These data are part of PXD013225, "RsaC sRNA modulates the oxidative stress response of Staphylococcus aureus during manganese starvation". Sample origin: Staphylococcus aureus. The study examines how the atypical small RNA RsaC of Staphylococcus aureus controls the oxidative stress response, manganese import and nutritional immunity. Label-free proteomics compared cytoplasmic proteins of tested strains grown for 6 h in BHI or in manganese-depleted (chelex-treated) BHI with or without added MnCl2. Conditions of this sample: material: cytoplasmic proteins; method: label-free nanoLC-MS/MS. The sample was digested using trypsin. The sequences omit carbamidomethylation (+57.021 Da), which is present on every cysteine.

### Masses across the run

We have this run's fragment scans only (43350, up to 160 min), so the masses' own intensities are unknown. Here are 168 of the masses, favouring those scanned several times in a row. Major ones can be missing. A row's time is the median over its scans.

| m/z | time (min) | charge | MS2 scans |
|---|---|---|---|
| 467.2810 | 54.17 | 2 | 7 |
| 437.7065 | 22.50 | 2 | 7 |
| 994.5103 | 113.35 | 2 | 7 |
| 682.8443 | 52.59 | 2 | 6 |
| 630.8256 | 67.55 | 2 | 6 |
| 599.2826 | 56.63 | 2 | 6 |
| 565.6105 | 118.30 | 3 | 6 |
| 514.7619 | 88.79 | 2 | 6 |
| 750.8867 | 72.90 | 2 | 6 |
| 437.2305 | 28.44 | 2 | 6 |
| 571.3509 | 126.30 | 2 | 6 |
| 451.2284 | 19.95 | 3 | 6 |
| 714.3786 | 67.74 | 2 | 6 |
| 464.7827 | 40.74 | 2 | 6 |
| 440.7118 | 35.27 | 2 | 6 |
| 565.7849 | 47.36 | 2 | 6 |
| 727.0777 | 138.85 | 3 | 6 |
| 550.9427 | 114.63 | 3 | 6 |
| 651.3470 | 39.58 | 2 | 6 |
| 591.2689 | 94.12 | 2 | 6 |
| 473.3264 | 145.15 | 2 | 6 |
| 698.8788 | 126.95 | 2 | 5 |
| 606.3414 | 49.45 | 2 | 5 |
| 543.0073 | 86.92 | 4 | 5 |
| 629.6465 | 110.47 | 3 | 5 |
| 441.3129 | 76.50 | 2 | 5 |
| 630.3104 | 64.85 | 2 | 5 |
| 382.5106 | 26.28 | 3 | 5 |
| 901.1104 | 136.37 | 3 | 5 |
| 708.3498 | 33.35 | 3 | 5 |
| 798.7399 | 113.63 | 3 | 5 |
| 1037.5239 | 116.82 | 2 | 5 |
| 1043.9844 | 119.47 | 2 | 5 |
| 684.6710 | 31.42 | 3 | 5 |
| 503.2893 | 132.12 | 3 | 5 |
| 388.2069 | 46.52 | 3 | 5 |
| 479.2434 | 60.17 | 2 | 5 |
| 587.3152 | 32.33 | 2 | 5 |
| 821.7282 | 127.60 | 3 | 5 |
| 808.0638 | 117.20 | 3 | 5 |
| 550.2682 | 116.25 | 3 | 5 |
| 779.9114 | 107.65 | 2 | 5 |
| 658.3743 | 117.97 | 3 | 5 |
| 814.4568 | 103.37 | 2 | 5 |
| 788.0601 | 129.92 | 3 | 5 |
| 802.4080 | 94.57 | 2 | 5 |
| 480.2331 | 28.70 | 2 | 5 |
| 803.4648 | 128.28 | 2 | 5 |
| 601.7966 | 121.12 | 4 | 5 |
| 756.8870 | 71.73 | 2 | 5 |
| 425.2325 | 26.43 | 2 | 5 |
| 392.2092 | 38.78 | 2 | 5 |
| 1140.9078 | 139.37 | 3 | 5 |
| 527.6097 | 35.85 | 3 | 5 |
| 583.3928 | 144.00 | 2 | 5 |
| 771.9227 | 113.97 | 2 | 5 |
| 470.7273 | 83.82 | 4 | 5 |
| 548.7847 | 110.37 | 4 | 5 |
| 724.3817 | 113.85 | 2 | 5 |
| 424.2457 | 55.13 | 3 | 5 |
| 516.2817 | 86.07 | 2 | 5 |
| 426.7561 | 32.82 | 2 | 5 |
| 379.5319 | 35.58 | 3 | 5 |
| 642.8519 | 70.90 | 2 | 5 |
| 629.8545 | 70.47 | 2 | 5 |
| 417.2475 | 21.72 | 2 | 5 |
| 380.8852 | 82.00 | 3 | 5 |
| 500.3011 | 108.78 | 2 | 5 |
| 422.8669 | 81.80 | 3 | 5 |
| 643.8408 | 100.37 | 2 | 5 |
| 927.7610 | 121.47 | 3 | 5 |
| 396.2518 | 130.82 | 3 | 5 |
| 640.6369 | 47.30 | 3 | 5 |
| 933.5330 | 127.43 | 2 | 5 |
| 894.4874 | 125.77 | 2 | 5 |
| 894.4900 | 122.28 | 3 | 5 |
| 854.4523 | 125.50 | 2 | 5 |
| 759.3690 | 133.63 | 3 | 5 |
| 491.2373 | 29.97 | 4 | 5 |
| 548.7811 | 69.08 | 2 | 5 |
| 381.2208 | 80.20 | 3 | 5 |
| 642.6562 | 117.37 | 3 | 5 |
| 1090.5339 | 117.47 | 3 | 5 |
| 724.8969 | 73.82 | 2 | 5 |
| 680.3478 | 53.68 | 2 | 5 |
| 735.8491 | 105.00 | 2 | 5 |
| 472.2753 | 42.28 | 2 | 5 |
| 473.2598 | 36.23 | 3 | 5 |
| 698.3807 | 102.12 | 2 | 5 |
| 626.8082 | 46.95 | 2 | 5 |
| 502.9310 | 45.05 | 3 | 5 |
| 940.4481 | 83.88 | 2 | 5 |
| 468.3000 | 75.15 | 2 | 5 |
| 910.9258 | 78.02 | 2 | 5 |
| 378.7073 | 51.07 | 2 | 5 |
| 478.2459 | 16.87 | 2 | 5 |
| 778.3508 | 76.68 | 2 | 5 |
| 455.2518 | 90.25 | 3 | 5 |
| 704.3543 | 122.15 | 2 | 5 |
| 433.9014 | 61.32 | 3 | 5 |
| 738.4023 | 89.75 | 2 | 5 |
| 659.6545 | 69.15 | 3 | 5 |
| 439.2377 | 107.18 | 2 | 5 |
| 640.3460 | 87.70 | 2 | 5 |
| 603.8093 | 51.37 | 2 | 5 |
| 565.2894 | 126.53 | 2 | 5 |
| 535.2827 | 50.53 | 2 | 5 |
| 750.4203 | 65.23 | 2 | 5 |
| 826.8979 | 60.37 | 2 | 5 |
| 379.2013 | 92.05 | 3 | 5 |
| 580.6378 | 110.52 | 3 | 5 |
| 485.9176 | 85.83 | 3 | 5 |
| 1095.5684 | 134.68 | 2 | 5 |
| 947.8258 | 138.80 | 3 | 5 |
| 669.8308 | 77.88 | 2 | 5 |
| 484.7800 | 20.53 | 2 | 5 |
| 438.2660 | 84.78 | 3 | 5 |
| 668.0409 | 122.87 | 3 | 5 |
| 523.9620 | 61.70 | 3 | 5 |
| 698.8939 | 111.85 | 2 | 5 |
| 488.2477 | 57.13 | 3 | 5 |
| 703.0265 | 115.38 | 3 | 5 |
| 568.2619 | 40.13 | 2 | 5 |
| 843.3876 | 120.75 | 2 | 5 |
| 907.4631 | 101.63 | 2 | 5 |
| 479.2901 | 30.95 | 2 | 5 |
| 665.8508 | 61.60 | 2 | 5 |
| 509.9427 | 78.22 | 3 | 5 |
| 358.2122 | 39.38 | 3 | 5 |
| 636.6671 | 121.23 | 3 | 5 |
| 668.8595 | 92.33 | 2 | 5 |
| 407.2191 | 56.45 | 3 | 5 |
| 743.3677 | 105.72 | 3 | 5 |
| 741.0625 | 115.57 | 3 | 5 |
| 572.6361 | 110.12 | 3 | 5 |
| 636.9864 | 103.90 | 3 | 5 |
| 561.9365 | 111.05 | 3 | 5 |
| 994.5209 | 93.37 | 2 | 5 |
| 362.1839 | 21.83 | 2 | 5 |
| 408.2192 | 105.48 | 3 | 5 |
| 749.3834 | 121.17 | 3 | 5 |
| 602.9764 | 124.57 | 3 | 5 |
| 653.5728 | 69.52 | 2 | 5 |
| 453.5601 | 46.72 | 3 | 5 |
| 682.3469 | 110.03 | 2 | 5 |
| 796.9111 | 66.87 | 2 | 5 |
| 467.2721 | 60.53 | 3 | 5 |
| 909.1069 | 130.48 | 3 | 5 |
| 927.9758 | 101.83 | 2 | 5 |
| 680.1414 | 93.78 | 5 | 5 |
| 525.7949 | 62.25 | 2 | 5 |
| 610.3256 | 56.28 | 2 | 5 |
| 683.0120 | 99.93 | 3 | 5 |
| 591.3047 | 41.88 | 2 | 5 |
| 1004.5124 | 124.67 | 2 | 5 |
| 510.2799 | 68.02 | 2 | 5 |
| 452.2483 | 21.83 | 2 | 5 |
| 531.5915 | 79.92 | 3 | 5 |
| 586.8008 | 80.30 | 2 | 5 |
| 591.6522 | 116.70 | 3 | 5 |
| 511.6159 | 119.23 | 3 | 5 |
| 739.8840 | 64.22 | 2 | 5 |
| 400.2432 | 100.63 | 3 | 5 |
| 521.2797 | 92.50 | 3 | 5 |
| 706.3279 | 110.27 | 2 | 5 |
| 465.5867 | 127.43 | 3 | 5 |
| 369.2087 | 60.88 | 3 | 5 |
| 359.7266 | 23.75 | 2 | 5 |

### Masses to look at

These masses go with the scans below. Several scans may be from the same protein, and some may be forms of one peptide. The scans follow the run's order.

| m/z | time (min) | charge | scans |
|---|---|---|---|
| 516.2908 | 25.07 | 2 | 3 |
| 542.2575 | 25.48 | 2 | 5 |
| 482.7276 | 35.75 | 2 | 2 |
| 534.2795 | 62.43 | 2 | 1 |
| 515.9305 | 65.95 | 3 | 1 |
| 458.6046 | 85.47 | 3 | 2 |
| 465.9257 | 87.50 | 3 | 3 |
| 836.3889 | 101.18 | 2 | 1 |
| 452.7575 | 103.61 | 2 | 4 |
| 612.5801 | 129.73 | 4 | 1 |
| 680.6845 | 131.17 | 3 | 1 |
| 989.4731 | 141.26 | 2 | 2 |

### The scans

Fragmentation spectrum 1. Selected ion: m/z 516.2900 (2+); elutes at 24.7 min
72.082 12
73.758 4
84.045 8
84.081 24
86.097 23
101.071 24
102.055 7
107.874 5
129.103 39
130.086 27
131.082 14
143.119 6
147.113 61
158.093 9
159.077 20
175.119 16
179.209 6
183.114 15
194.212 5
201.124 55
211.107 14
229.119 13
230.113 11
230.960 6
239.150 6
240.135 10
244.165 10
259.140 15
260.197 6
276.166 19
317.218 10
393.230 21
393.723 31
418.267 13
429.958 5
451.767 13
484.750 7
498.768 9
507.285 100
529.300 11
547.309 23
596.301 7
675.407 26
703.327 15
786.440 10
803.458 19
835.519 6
Peak assignments: y(1) +K = 147.113, y(2) +I = 260.197, y(3) +G = 317.218, y(4) +T = 418.267, y(5) +E = 547.309, y(6) +K = 675.407, y(7) +Q = 803.458, y(8)^2 +V = 451.767, b(2) +EV = 229.119, y(1)-18 = 129.103, y(1)-17 = 130.086, y(5)-18 = 529.300, y(7)-17 = 786.440, y(7)-18^2 = 393.230, y(7)-17^2 = 393.723, b(2)-18 = 211.107, b(5)-18 = 596.301, a(1) = 102.055, a(2) = 201.124, precursor-18^2 = 507.285, int TG-28 = 131.082, int TG = 159.077, Imm-V = 72.082, Imm-E-18 = 84.045, Imm-K-17 = 84.081, Imm-L/I = 86.097, Imm-Q = 101.071
Candidate: EVQKETGIK
Assignment confidence: 99%
Lower-ranked matches: none found
Protein: Glutamate--tRNA ligase (gltX, P67021)

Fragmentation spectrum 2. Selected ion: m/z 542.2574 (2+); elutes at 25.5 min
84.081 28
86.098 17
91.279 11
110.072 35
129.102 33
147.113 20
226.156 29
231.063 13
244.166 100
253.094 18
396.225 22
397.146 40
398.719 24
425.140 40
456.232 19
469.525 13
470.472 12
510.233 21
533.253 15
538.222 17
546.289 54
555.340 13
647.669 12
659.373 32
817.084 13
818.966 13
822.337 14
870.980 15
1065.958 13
Peak assignments: y(1) +K = 147.113, y(2) +P = 244.166, y(5) +SNT = 546.289, y(6) +I = 659.373, y(7)^2 +H = 398.719, y(8)^2 +D = 456.232, b(4) = 425.140, b(5) +I = 538.222, y(1)-18 = 129.102, y(2)-18 = 226.156, b(8)-18 = 822.337, a(4) = 397.146, a(5) = 510.233, precursor-18^2 = 533.253, int DD = 231.063, int DH = 253.094, Imm-K-17 = 84.081, Imm-L/I = 86.098, Imm-H = 110.072
Candidate: GDDHISNTPK
Assignment confidence: 99%
Lower-ranked matches: none found
Protein: Glutamate--tRNA ligase (gltX, P67021)

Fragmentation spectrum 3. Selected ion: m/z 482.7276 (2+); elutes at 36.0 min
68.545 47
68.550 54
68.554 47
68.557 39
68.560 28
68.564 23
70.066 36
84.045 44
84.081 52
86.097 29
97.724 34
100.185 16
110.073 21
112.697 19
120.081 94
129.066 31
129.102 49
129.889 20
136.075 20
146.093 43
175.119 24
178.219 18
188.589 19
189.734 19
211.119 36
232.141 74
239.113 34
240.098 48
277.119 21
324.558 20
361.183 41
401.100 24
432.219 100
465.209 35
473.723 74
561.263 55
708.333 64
Peak assignments: y(1) +R = 175.119, y(2) +G = 232.141, y(3) +E = 361.183, y(4) +A = 432.219, y(5) +E = 561.263, y(6) +F = 708.333, b(2)-18 = 239.113, b(2)-17 = 240.098, precursor-18^2 = 473.723, int FE = 277.119, Imm-E-18 = 84.045, Imm-F = 120.081
Candidate: QQFEAEGR
Assignment confidence: 99%
Lower-ranked matches: none found
Protein: Glutamate--tRNA ligase (gltX, P67021)

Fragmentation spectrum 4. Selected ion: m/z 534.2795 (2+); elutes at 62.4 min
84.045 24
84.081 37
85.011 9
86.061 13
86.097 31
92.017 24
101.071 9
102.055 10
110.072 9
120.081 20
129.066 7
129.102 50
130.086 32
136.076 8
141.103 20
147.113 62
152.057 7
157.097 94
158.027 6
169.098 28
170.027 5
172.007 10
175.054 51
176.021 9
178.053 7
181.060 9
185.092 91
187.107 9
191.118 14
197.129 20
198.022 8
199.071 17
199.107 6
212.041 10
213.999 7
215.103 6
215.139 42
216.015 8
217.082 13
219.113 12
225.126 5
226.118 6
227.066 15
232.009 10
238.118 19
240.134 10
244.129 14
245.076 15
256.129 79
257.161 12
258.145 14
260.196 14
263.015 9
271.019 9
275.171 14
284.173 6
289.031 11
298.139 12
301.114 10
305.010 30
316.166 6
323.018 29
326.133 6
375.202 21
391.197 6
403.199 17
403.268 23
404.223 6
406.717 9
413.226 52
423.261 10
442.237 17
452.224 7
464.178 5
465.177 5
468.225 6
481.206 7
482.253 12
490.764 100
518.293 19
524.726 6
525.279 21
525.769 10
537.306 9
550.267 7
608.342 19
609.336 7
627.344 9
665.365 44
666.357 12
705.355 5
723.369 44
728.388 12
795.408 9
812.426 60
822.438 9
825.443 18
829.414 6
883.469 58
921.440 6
Peak assignments: y(1) +K = 147.113, y(2) +Q = 275.171, y(3) +K = 403.268, y(4) +D = 518.293, y(5) +F = 665.365, y(6) +F = 812.426, y(6)^2 = 406.717, y(7) +A = 883.469, y(7)^2 = 442.237, y(8)^2 +P = 490.764, b(2) +SP = 185.092, b(3) +A = 256.129, b(4) +F = 403.199, b(5) +F = 550.267, b(8) +DKQ = 921.440, y(1)-18 = 129.102, y(1)-17 = 130.086, y(2)-18 = 257.161, y(2)-17 = 258.145, y(6)-17 = 795.408, y(8)-17^2 = 482.253, b(3)-18 = 238.118, b(8)-18^2 = 452.224, a(2) = 157.097, a(4) = 375.202, precursor-18^2 = 525.279, precursor-17^2 = 525.769, int PA-28 = 141.103, int PA = 169.098, int AF-28 = 191.118, int AF = 219.113, int DK = 244.129, int PAF = 316.166, int FDK = 391.197, int AFFD = 481.206, Imm-Q-17 = 84.045, Imm-K-17 = 84.081, Imm-Q = 101.071, Imm-F = 120.081
Candidate: SPAFFDKQK
Assignment confidence: 99%
Lower-ranked matches: none found
Protein: Glutamate--tRNA ligase (gltX, P67021)

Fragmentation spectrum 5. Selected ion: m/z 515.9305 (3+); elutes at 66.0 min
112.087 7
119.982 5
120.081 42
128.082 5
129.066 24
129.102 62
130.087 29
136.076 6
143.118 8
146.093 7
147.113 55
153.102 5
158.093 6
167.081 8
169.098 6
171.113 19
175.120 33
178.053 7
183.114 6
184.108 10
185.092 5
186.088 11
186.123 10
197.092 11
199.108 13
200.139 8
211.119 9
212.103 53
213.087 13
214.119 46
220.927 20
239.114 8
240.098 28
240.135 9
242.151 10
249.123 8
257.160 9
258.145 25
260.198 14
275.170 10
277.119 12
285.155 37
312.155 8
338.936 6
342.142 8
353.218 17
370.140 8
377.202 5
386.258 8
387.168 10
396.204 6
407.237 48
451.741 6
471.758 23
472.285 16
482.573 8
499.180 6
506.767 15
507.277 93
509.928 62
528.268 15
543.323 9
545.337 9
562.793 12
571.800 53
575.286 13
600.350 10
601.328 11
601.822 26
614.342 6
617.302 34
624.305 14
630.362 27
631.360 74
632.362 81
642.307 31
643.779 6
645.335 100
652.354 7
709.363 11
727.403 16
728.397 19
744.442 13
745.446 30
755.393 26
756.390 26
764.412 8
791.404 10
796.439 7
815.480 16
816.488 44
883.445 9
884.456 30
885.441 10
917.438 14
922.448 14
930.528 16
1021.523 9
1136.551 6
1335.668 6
Peak assignments: y(1) +R = 175.120, y(4) +PSI = 472.285, y(5) +Q = 600.350, y(7)^2 +GR = 407.237, y(8)^2 +E = 471.758, y(9)^2 +A = 507.277, y(10)^2 +E = 571.800, y(11)^2 +F = 645.335, y(12)^2 +Q = 709.363, y(1)-17 = 158.093, y(7)-17 = 796.439, y(10)-18^2 = 562.793, b(2)-18 = 239.114, b(2)-17 = 240.098, b(3)-17 = 387.168, precursor-18^3 = 509.928, Imm-R-17 = 112.087, Imm-F = 120.081
Candidate: QQFEAEGRQPSIR
Assignment confidence: 99%
Lower-ranked matches: none found
Protein: Glutamate--tRNA ligase (gltX, P67021)
Probable co-eluting peptide: TPNPDVMCNKEIK, charge 3, m/z 515.92; its peaks: y(1) = 147.113, b(2) = 199.108, y(2) = 260.198, y(6) = 791.404, y(7) = 922.448, y(8) = 1021.523, y(9) = 1136.551

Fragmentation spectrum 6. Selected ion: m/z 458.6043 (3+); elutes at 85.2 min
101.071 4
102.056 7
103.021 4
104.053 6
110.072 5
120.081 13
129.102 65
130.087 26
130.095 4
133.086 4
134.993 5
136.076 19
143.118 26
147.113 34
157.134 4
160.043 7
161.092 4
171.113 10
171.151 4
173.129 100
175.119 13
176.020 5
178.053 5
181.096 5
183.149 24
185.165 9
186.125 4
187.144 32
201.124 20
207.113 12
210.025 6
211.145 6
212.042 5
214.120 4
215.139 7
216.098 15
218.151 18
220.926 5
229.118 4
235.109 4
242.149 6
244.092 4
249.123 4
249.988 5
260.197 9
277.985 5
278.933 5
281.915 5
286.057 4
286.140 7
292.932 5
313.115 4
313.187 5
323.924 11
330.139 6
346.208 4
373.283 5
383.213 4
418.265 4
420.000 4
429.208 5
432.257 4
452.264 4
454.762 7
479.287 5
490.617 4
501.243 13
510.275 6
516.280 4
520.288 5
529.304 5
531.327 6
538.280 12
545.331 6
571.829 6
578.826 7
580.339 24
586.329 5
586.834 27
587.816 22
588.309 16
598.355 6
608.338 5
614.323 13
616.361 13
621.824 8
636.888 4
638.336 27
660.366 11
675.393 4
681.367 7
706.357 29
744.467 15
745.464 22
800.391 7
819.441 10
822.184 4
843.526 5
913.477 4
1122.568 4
Against scan 1, this peptide measures about 342.23 Da heavier. Recurring here: scan 1's y(1), y(2), y(4) and y(6).
Peak assignments: y(1) +K = 147.113, y(2) +I = 260.197, y(4) +TG = 418.265, y(6) +KE = 675.393, y(9)^2 +EVQ = 516.280, y(10)^2 +K = 580.339, y(11)^2 +I = 636.888, b(2) +TI = 215.139, b(9)^2 = 529.304, y(1)-18 = 129.102, y(1)-17 = 130.087, y(4)-17^2 = 201.124, y(10)-17^2 = 571.829, b(9)-18^2 = 520.288, a(2) = 187.144, Imm-Q = 101.071, Imm-E = 102.056
Candidate: TIKEVQKETGIK
Assignment confidence: 99%
Lower-ranked matches: none found
Protein: Glutamate--tRNA ligase (gltX, P67021)

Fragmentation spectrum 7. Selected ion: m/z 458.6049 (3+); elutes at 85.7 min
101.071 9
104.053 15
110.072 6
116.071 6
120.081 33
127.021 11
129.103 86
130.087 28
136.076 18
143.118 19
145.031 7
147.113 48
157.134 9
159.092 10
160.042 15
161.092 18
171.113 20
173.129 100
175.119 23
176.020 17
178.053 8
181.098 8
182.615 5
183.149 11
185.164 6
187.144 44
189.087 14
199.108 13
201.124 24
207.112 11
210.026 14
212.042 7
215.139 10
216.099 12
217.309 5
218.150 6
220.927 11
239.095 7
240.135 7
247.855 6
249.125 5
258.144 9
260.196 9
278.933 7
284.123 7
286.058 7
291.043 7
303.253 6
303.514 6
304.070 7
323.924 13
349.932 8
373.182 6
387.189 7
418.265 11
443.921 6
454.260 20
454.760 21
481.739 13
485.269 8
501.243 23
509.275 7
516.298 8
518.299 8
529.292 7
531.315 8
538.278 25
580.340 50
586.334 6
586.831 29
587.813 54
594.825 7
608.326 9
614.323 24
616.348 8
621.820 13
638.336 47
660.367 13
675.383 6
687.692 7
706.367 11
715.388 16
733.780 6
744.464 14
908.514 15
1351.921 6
Same precursor as scan 6. Shared peaks include that scan's b(2), b(9)^2, y(1), y(2), y(4) and y(10)^2.
Peak assignments: y(1) +K = 147.113, y(2) +I = 260.196, y(4) +TG = 418.265, y(10)^2 = 580.340, b(2) +TI = 215.139, b(9)^2 = 529.292, y(1)-18 = 129.103, y(1)-17 = 130.087, y(4)-17^2 = 201.124, b(4)-18 = 454.260, a(2) = 187.144, Imm-Q = 101.071
Candidate: TIKEVQKETGIK
Assignment confidence: 99%
Lower-ranked matches: none found
Protein: Glutamate--tRNA ligase (gltX, P67021)

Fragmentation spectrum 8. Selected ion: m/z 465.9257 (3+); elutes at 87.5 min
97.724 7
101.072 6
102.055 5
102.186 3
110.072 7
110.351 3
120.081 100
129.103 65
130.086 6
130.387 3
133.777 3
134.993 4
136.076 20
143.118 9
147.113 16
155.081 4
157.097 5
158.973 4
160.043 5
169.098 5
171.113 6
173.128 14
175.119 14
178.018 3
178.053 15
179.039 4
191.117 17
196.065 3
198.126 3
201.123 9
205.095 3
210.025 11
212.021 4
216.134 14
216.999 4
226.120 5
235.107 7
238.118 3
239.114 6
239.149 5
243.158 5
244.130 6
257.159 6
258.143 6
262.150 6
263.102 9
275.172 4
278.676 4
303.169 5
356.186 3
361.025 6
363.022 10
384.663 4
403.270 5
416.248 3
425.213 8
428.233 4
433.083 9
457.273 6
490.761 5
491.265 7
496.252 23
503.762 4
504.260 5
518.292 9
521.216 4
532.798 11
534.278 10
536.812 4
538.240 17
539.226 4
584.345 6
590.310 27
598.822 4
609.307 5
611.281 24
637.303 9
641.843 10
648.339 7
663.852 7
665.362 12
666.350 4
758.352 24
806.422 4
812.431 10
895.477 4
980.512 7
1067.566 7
Against scan 4, the neutral mass is about 328.21 Da heavier. Recurring here: scan 4's y(1), y(2), y(3), y(4), y(5), y(6) and y(8)^2. Shifted by that mass: scan 4's b(3) to 584.345 (b(6) here).
Peak assignments: y(1) +K = 147.113, y(2) +Q = 275.172, y(3) +K = 403.270, y(4) +D = 518.292, y(5) +F = 665.362, y(6) +F = 812.431, y(8) +PA = 980.512, y(8)^2 = 490.761, y(9) +S = 1067.566, y(9)^2 = 534.278, y(11)^2 +SK = 641.843, y(11)^3 = 428.233, b(2) +LS = 201.123, b(4) +KS = 416.248, b(5)^2 +P = 257.159, b(6) +A = 584.345, y(1)-18 = 129.103, y(1)-17 = 130.086, y(2)-17 = 258.143, y(5)-17 = 648.339, a(2) = 173.128, int SKS = 303.169, Imm-Q = 101.072, Imm-F = 120.081
Candidate: LSKSPAFFDKQK
Assignment confidence: 99%
Lower-ranked matches: none found
Protein: Glutamate--tRNA ligase (gltX, P67021)
Probable co-eluting peptide: THNQGVFDAYSR, charge 3, m/z 465.55; its peaks: y(1) = 175.119, b(2) = 239.114, y(2) = 262.150, y(3) = 425.213, y(4) = 496.252, b(5) = 538.240, y(5) = 611.281, b(6) = 637.303, y(6) = 758.352

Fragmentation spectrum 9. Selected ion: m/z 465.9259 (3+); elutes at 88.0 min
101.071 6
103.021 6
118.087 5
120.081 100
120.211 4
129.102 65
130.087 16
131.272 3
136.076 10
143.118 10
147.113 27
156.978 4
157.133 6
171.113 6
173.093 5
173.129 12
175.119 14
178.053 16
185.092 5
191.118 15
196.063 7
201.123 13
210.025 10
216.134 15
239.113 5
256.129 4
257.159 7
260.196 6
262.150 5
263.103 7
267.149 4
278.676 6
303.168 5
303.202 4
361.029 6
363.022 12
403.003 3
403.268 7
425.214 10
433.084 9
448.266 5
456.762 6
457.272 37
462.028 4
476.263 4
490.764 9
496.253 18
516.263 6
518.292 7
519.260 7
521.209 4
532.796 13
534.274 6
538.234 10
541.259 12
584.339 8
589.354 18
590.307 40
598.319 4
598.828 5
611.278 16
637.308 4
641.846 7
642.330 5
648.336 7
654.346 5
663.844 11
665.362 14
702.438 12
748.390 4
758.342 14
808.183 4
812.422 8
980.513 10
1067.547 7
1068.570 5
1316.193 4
The same precursor as scan 8. The peaks in common include scan 8's y(4), y(5), y(6), y(8), y(8)^2, y(9), y(9)^2 and y(11)^2.
Peak assignments: y(1) +K = 147.113, y(3) +KQ = 403.268, y(4) +D = 518.292, y(5) +F = 665.362, y(6) +F = 812.422, y(8) +PA = 980.513, y(8)^2 = 490.764, y(9) +S = 1067.547, y(9)^2 = 534.274, y(10)^2 +K = 598.319, y(11)^2 +S = 641.846, b(2) +LS = 201.123, b(5)^2 +KSP = 257.159, b(6) +A = 584.339, y(1)-18 = 129.102, y(1)-17 = 130.087, y(5)-17 = 648.336, a(2) = 173.129, int SPA = 256.129, int SKS = 303.168, Imm-Q = 101.071, Imm-F = 120.081
Candidate: LSKSPAFFDKQK
Assignment confidence: 99%
Lower-ranked matches: none found
Protein: Glutamate--tRNA ligase (gltX, P67021)

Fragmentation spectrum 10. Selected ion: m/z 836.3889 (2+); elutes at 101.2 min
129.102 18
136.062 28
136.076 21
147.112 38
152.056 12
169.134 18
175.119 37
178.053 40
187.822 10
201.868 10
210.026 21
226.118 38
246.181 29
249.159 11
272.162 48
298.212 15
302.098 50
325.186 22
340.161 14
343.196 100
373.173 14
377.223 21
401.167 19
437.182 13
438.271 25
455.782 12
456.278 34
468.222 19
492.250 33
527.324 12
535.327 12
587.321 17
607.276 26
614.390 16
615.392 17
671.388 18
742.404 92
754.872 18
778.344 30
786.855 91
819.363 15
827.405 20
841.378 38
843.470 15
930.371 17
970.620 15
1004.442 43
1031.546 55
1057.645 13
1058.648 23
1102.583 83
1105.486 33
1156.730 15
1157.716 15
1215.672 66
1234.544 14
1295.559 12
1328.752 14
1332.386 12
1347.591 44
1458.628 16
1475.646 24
Peak assignments: y(1) +K = 147.112, y(2) +V = 246.181, y(3) +M = 377.223, y(4) +D = 492.250, y(5) +D = 607.276, y(7) +SF = 841.378, y(8) +Y = 1004.442, y(9) +T = 1105.486, y(11) +NQ = 1347.591, y(12) +Q = 1475.646, y(13)^2 +P = 786.855, b(3) +VPQ = 325.186, b(11) = 1295.559, y(1)-18 = 129.102, y(12)-17 = 1458.628, y(13)-17^2 = 778.344, a(2) = 169.134, int PQN = 340.161, int PQNQ = 468.222, Imm-Y = 136.076
Candidate: VPQNQTYSFDDMVK
Assignment confidence: 99%
Lower-ranked matches: none found
Protein: Glutamate--tRNA ligase (gltX, P67021)
Probable co-eluting peptide: SALAILATSTPNEVKR, charge 2, m/z 835.98; its peaks: y(1) = 175.119, b(3) = 272.162, b(4) = 343.196, y(7) = 843.470, y(9) = 1031.546, y(10) = 1102.583, y(11) = 1215.672, y(12) = 1328.752

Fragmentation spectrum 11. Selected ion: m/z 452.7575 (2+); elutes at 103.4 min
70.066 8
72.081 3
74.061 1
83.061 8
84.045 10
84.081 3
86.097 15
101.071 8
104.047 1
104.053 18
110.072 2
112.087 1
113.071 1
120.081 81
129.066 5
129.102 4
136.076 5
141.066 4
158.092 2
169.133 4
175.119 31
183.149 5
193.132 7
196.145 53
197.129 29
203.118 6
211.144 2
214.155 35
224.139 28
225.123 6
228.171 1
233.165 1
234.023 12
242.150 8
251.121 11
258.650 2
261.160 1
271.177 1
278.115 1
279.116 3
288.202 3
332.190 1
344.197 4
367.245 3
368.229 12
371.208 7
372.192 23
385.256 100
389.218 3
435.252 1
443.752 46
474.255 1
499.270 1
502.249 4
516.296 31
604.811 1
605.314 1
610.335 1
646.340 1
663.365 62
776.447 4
Peak assignments: y(1) +R = 175.119, y(2) +I = 288.202, y(3) +P = 385.256, y(4) +M = 516.296, y(4)^2 = 258.650, y(5) +F = 663.365, y(5)^2 = 332.190, y(6) +L = 776.447, b(2) +QL = 242.150, b(3) +F = 389.218, y(1)-17 = 158.092, y(2)-17 = 271.177, y(3)-18 = 367.245, y(3)-17 = 368.229, y(4)-17 = 499.270, y(5)-17 = 646.340, b(2)-18 = 224.139, b(2)-17 = 225.123, b(3)-18 = 371.208, b(3)-17 = 372.192, b(4)-18 = 502.249, a(1) = 101.071, a(2) = 214.155, precursor-18^2 = 443.752, int PI-28 = 183.149, int PI = 211.144, int LF-28 = 233.165, int FM-28 = 251.121, int LF = 261.160, int FM = 279.116, Imm-P = 70.066, Imm-Q-17 = 84.045, Imm-L/I = 86.097, Imm-M = 104.053, Imm-R-17 = 112.087, Imm-F = 120.081
Candidate: QLFMPIR
Assignment confidence: 99%
Lower-ranked matches: none found
Protein: Glutamate--tRNA ligase (gltX, P67021)

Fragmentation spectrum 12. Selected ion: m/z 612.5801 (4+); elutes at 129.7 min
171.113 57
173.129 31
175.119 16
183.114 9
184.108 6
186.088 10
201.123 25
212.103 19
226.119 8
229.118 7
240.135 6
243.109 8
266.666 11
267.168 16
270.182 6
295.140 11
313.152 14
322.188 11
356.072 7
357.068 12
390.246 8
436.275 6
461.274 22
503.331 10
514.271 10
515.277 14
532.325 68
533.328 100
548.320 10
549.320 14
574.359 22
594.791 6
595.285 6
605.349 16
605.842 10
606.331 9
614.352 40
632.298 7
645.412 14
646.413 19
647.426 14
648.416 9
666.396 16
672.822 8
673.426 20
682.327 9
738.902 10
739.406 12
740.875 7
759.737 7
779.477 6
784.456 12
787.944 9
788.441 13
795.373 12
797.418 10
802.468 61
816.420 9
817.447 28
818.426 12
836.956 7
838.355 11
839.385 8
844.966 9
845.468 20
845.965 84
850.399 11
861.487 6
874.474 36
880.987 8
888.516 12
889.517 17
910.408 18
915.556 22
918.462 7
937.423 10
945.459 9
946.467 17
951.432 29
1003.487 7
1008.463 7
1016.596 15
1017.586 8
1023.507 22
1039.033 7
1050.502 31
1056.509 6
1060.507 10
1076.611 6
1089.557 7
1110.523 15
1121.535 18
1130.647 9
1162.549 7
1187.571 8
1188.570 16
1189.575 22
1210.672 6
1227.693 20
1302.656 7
Peak assignments: y(4) = 461.274, y(5) +L = 574.359, y(6) +V = 673.426, y(7) +E = 802.468, y(8) +I = 915.556, y(9) +T = 1016.596, y(10) +N = 1130.647, y(11) +P = 1227.693, y(11)^2 = 614.352, y(16)^2 = 880.987, y(19)^2 +GQM = 1039.033, y(20)^2 +T = 1089.557, y(21)^3 +V = 759.737, b(2) +VA = 171.113, b(3) +V = 270.182, y(7)-18 = 784.456, y(11)-17 = 1210.672, y(11)-18^2 = 605.349, y(11)-17^2 = 605.842, int PNT-18 = 295.140, int PNT = 313.152
Candidate: VAVTGQMHGPELPNTIEVLGKEK
Assignment confidence: 99%
Lower-ranked matches: none found
Protein: Glutamate--tRNA ligase (gltX, P67021)

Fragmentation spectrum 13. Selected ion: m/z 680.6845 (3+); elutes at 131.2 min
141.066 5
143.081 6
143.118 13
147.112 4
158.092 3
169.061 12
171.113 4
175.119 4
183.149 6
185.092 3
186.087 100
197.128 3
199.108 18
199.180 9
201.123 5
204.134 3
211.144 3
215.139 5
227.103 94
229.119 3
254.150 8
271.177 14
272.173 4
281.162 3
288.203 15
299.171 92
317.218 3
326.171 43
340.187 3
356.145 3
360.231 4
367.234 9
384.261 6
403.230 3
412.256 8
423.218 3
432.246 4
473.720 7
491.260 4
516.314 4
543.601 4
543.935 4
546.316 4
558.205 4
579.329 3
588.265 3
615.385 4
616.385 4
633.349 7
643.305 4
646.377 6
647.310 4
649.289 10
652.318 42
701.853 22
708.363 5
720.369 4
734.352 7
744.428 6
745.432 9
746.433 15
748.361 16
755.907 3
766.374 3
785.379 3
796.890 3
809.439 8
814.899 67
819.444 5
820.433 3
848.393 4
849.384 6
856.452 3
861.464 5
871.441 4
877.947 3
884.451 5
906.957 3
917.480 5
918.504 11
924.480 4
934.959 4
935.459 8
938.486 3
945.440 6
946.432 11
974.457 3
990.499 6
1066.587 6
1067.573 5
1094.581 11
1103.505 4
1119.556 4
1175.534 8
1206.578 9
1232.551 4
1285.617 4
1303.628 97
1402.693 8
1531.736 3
Peak assignments: y(1) +K = 147.112, y(3) +GR = 360.231, y(4) +W = 546.316, y(5) +S = 633.349, y(6) +L = 746.433, y(7) +D = 861.464, y(8) +E = 990.499, y(10) +SE = 1206.578, y(11) +P = 1303.628, y(11)^2 = 652.318, y(12) +V = 1402.693, y(12)^2 = 701.853, y(13) +E = 1531.736, y(13)^2 = 766.374, y(14)^2 +P = 814.899, y(15)^2 +I = 871.441, b(2) +AN = 186.087, b(3) +L = 299.171, b(4) +I = 412.256, y(11)-18 = 1285.617, b(2)-17 = 169.061, b(3)-18 = 281.162, a(2) = 158.092, a(3) = 271.177, a(4) = 384.261, int IP-28 = 183.149, int PS = 185.092, int VP = 197.128, int PE-28 = 199.108, int LS = 201.123, int IP = 211.144, int PE = 227.103, int EV = 229.119, int PEV = 326.171, int IPE = 340.187, int PSEED = 558.205
Candidate: ANLIPEVPSEEDLSWGRK
Assignment confidence: 99%
Lower-ranked matches: none found
Protein: Glutamate--tRNA ligase (gltX, P67021)

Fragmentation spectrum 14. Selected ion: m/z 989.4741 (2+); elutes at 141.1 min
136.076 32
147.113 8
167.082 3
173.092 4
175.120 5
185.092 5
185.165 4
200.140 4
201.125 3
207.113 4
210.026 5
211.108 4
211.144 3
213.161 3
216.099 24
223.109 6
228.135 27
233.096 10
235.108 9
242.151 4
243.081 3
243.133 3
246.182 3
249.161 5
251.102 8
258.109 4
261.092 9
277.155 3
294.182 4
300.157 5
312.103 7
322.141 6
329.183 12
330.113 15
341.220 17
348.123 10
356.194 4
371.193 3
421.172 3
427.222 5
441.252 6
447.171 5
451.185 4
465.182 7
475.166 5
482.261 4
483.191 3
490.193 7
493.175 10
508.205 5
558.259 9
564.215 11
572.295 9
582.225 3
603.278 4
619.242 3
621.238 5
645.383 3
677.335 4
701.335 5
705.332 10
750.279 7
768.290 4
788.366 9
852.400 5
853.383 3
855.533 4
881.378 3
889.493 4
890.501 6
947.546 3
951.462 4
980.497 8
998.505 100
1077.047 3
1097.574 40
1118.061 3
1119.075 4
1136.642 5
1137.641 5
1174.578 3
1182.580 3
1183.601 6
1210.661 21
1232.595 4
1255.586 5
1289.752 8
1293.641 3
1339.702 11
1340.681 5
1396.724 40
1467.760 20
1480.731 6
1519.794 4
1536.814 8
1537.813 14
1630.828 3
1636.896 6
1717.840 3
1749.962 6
Peak assignments: y(1) +K = 147.113, y(2) +F = 294.182, y(3) +F = 441.252, y(4) +M = 572.295, y(5) +E = 701.335, y(6) +S = 788.366, y(8) +PL = 998.505, y(9) +V = 1097.574, y(10) +I = 1210.661, y(11) +E = 1339.702, y(12) +G = 1396.724, y(13) +A = 1467.760, y(14) +Y = 1630.828, b(2) +EM = 261.092, b(3) +S = 348.123, b(5) +YA = 582.225, b(7) +GE = 768.290, b(8) +I = 881.378, y(2)-17 = 277.155, y(8)-18 = 980.497, b(2)-18 = 243.081, b(3)-18 = 330.113, b(4)-18 = 493.175, b(5)-18 = 564.215, b(6)-18 = 621.238, b(7)-18 = 750.279, a(2) = 233.096, a(8) = 853.383, int IV-28 = 185.165, int LS = 201.125, int YA-28 = 207.113, int PL = 211.144, int IV = 213.161, int SY-28 = 223.109, int YA = 235.108, int EI = 243.133, int SY = 251.102, int AGE = 258.109, int GEI = 300.157, int SYA = 322.141, int AGEI = 371.193, int YAGE = 421.172, int PLSE = 427.222, int PLSEM = 558.259, int PLSEMF = 705.332, Imm-Y = 136.076
Candidate: EMSYAGEIVPLSEMFFK
Assignment confidence: 99%
Lower-ranked matches: none found
Protein: Glutamate--tRNA ligase (gltX, P67021)

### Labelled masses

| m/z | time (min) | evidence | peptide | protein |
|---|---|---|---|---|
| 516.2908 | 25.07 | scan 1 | EVQKETGIK | gltX |
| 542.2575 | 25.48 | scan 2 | GDDHISNTPK | gltX |
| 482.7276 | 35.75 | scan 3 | QQFEAEGR | gltX |
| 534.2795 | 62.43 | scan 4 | SPAFFDKQK | gltX |
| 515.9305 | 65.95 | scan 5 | QQFEAEGRQPSIR | gltX |
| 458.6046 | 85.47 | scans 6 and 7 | TIKEVQKETGIK | gltX |
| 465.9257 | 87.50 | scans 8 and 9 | LSKSPAFFDKQK | gltX |
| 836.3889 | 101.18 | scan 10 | VPQNQTYSFDDMVK | gltX |
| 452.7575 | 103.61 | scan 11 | QLFMPIR | gltX |
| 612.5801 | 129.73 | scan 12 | VAVTGQMHGPELPNTIEVLGKEK | gltX |
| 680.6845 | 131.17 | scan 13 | ANLIPEVPSEEDLSWGRK | gltX |
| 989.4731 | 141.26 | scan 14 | EMSYAGEIVPLSEMFFK | gltX |

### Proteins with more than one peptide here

- Scans 1, 2, 3, 4, 5, 6, 7, 8, 9, 10, 11, 12, 13 and 14: 12 peptides of Glutamate--tRNA ligase (gltX, P67021). These scans cover residues 144-156, 159-172, 215-224, 309-320, 348-365, 373-389, 432-443 and 446-475 of its 484 residues.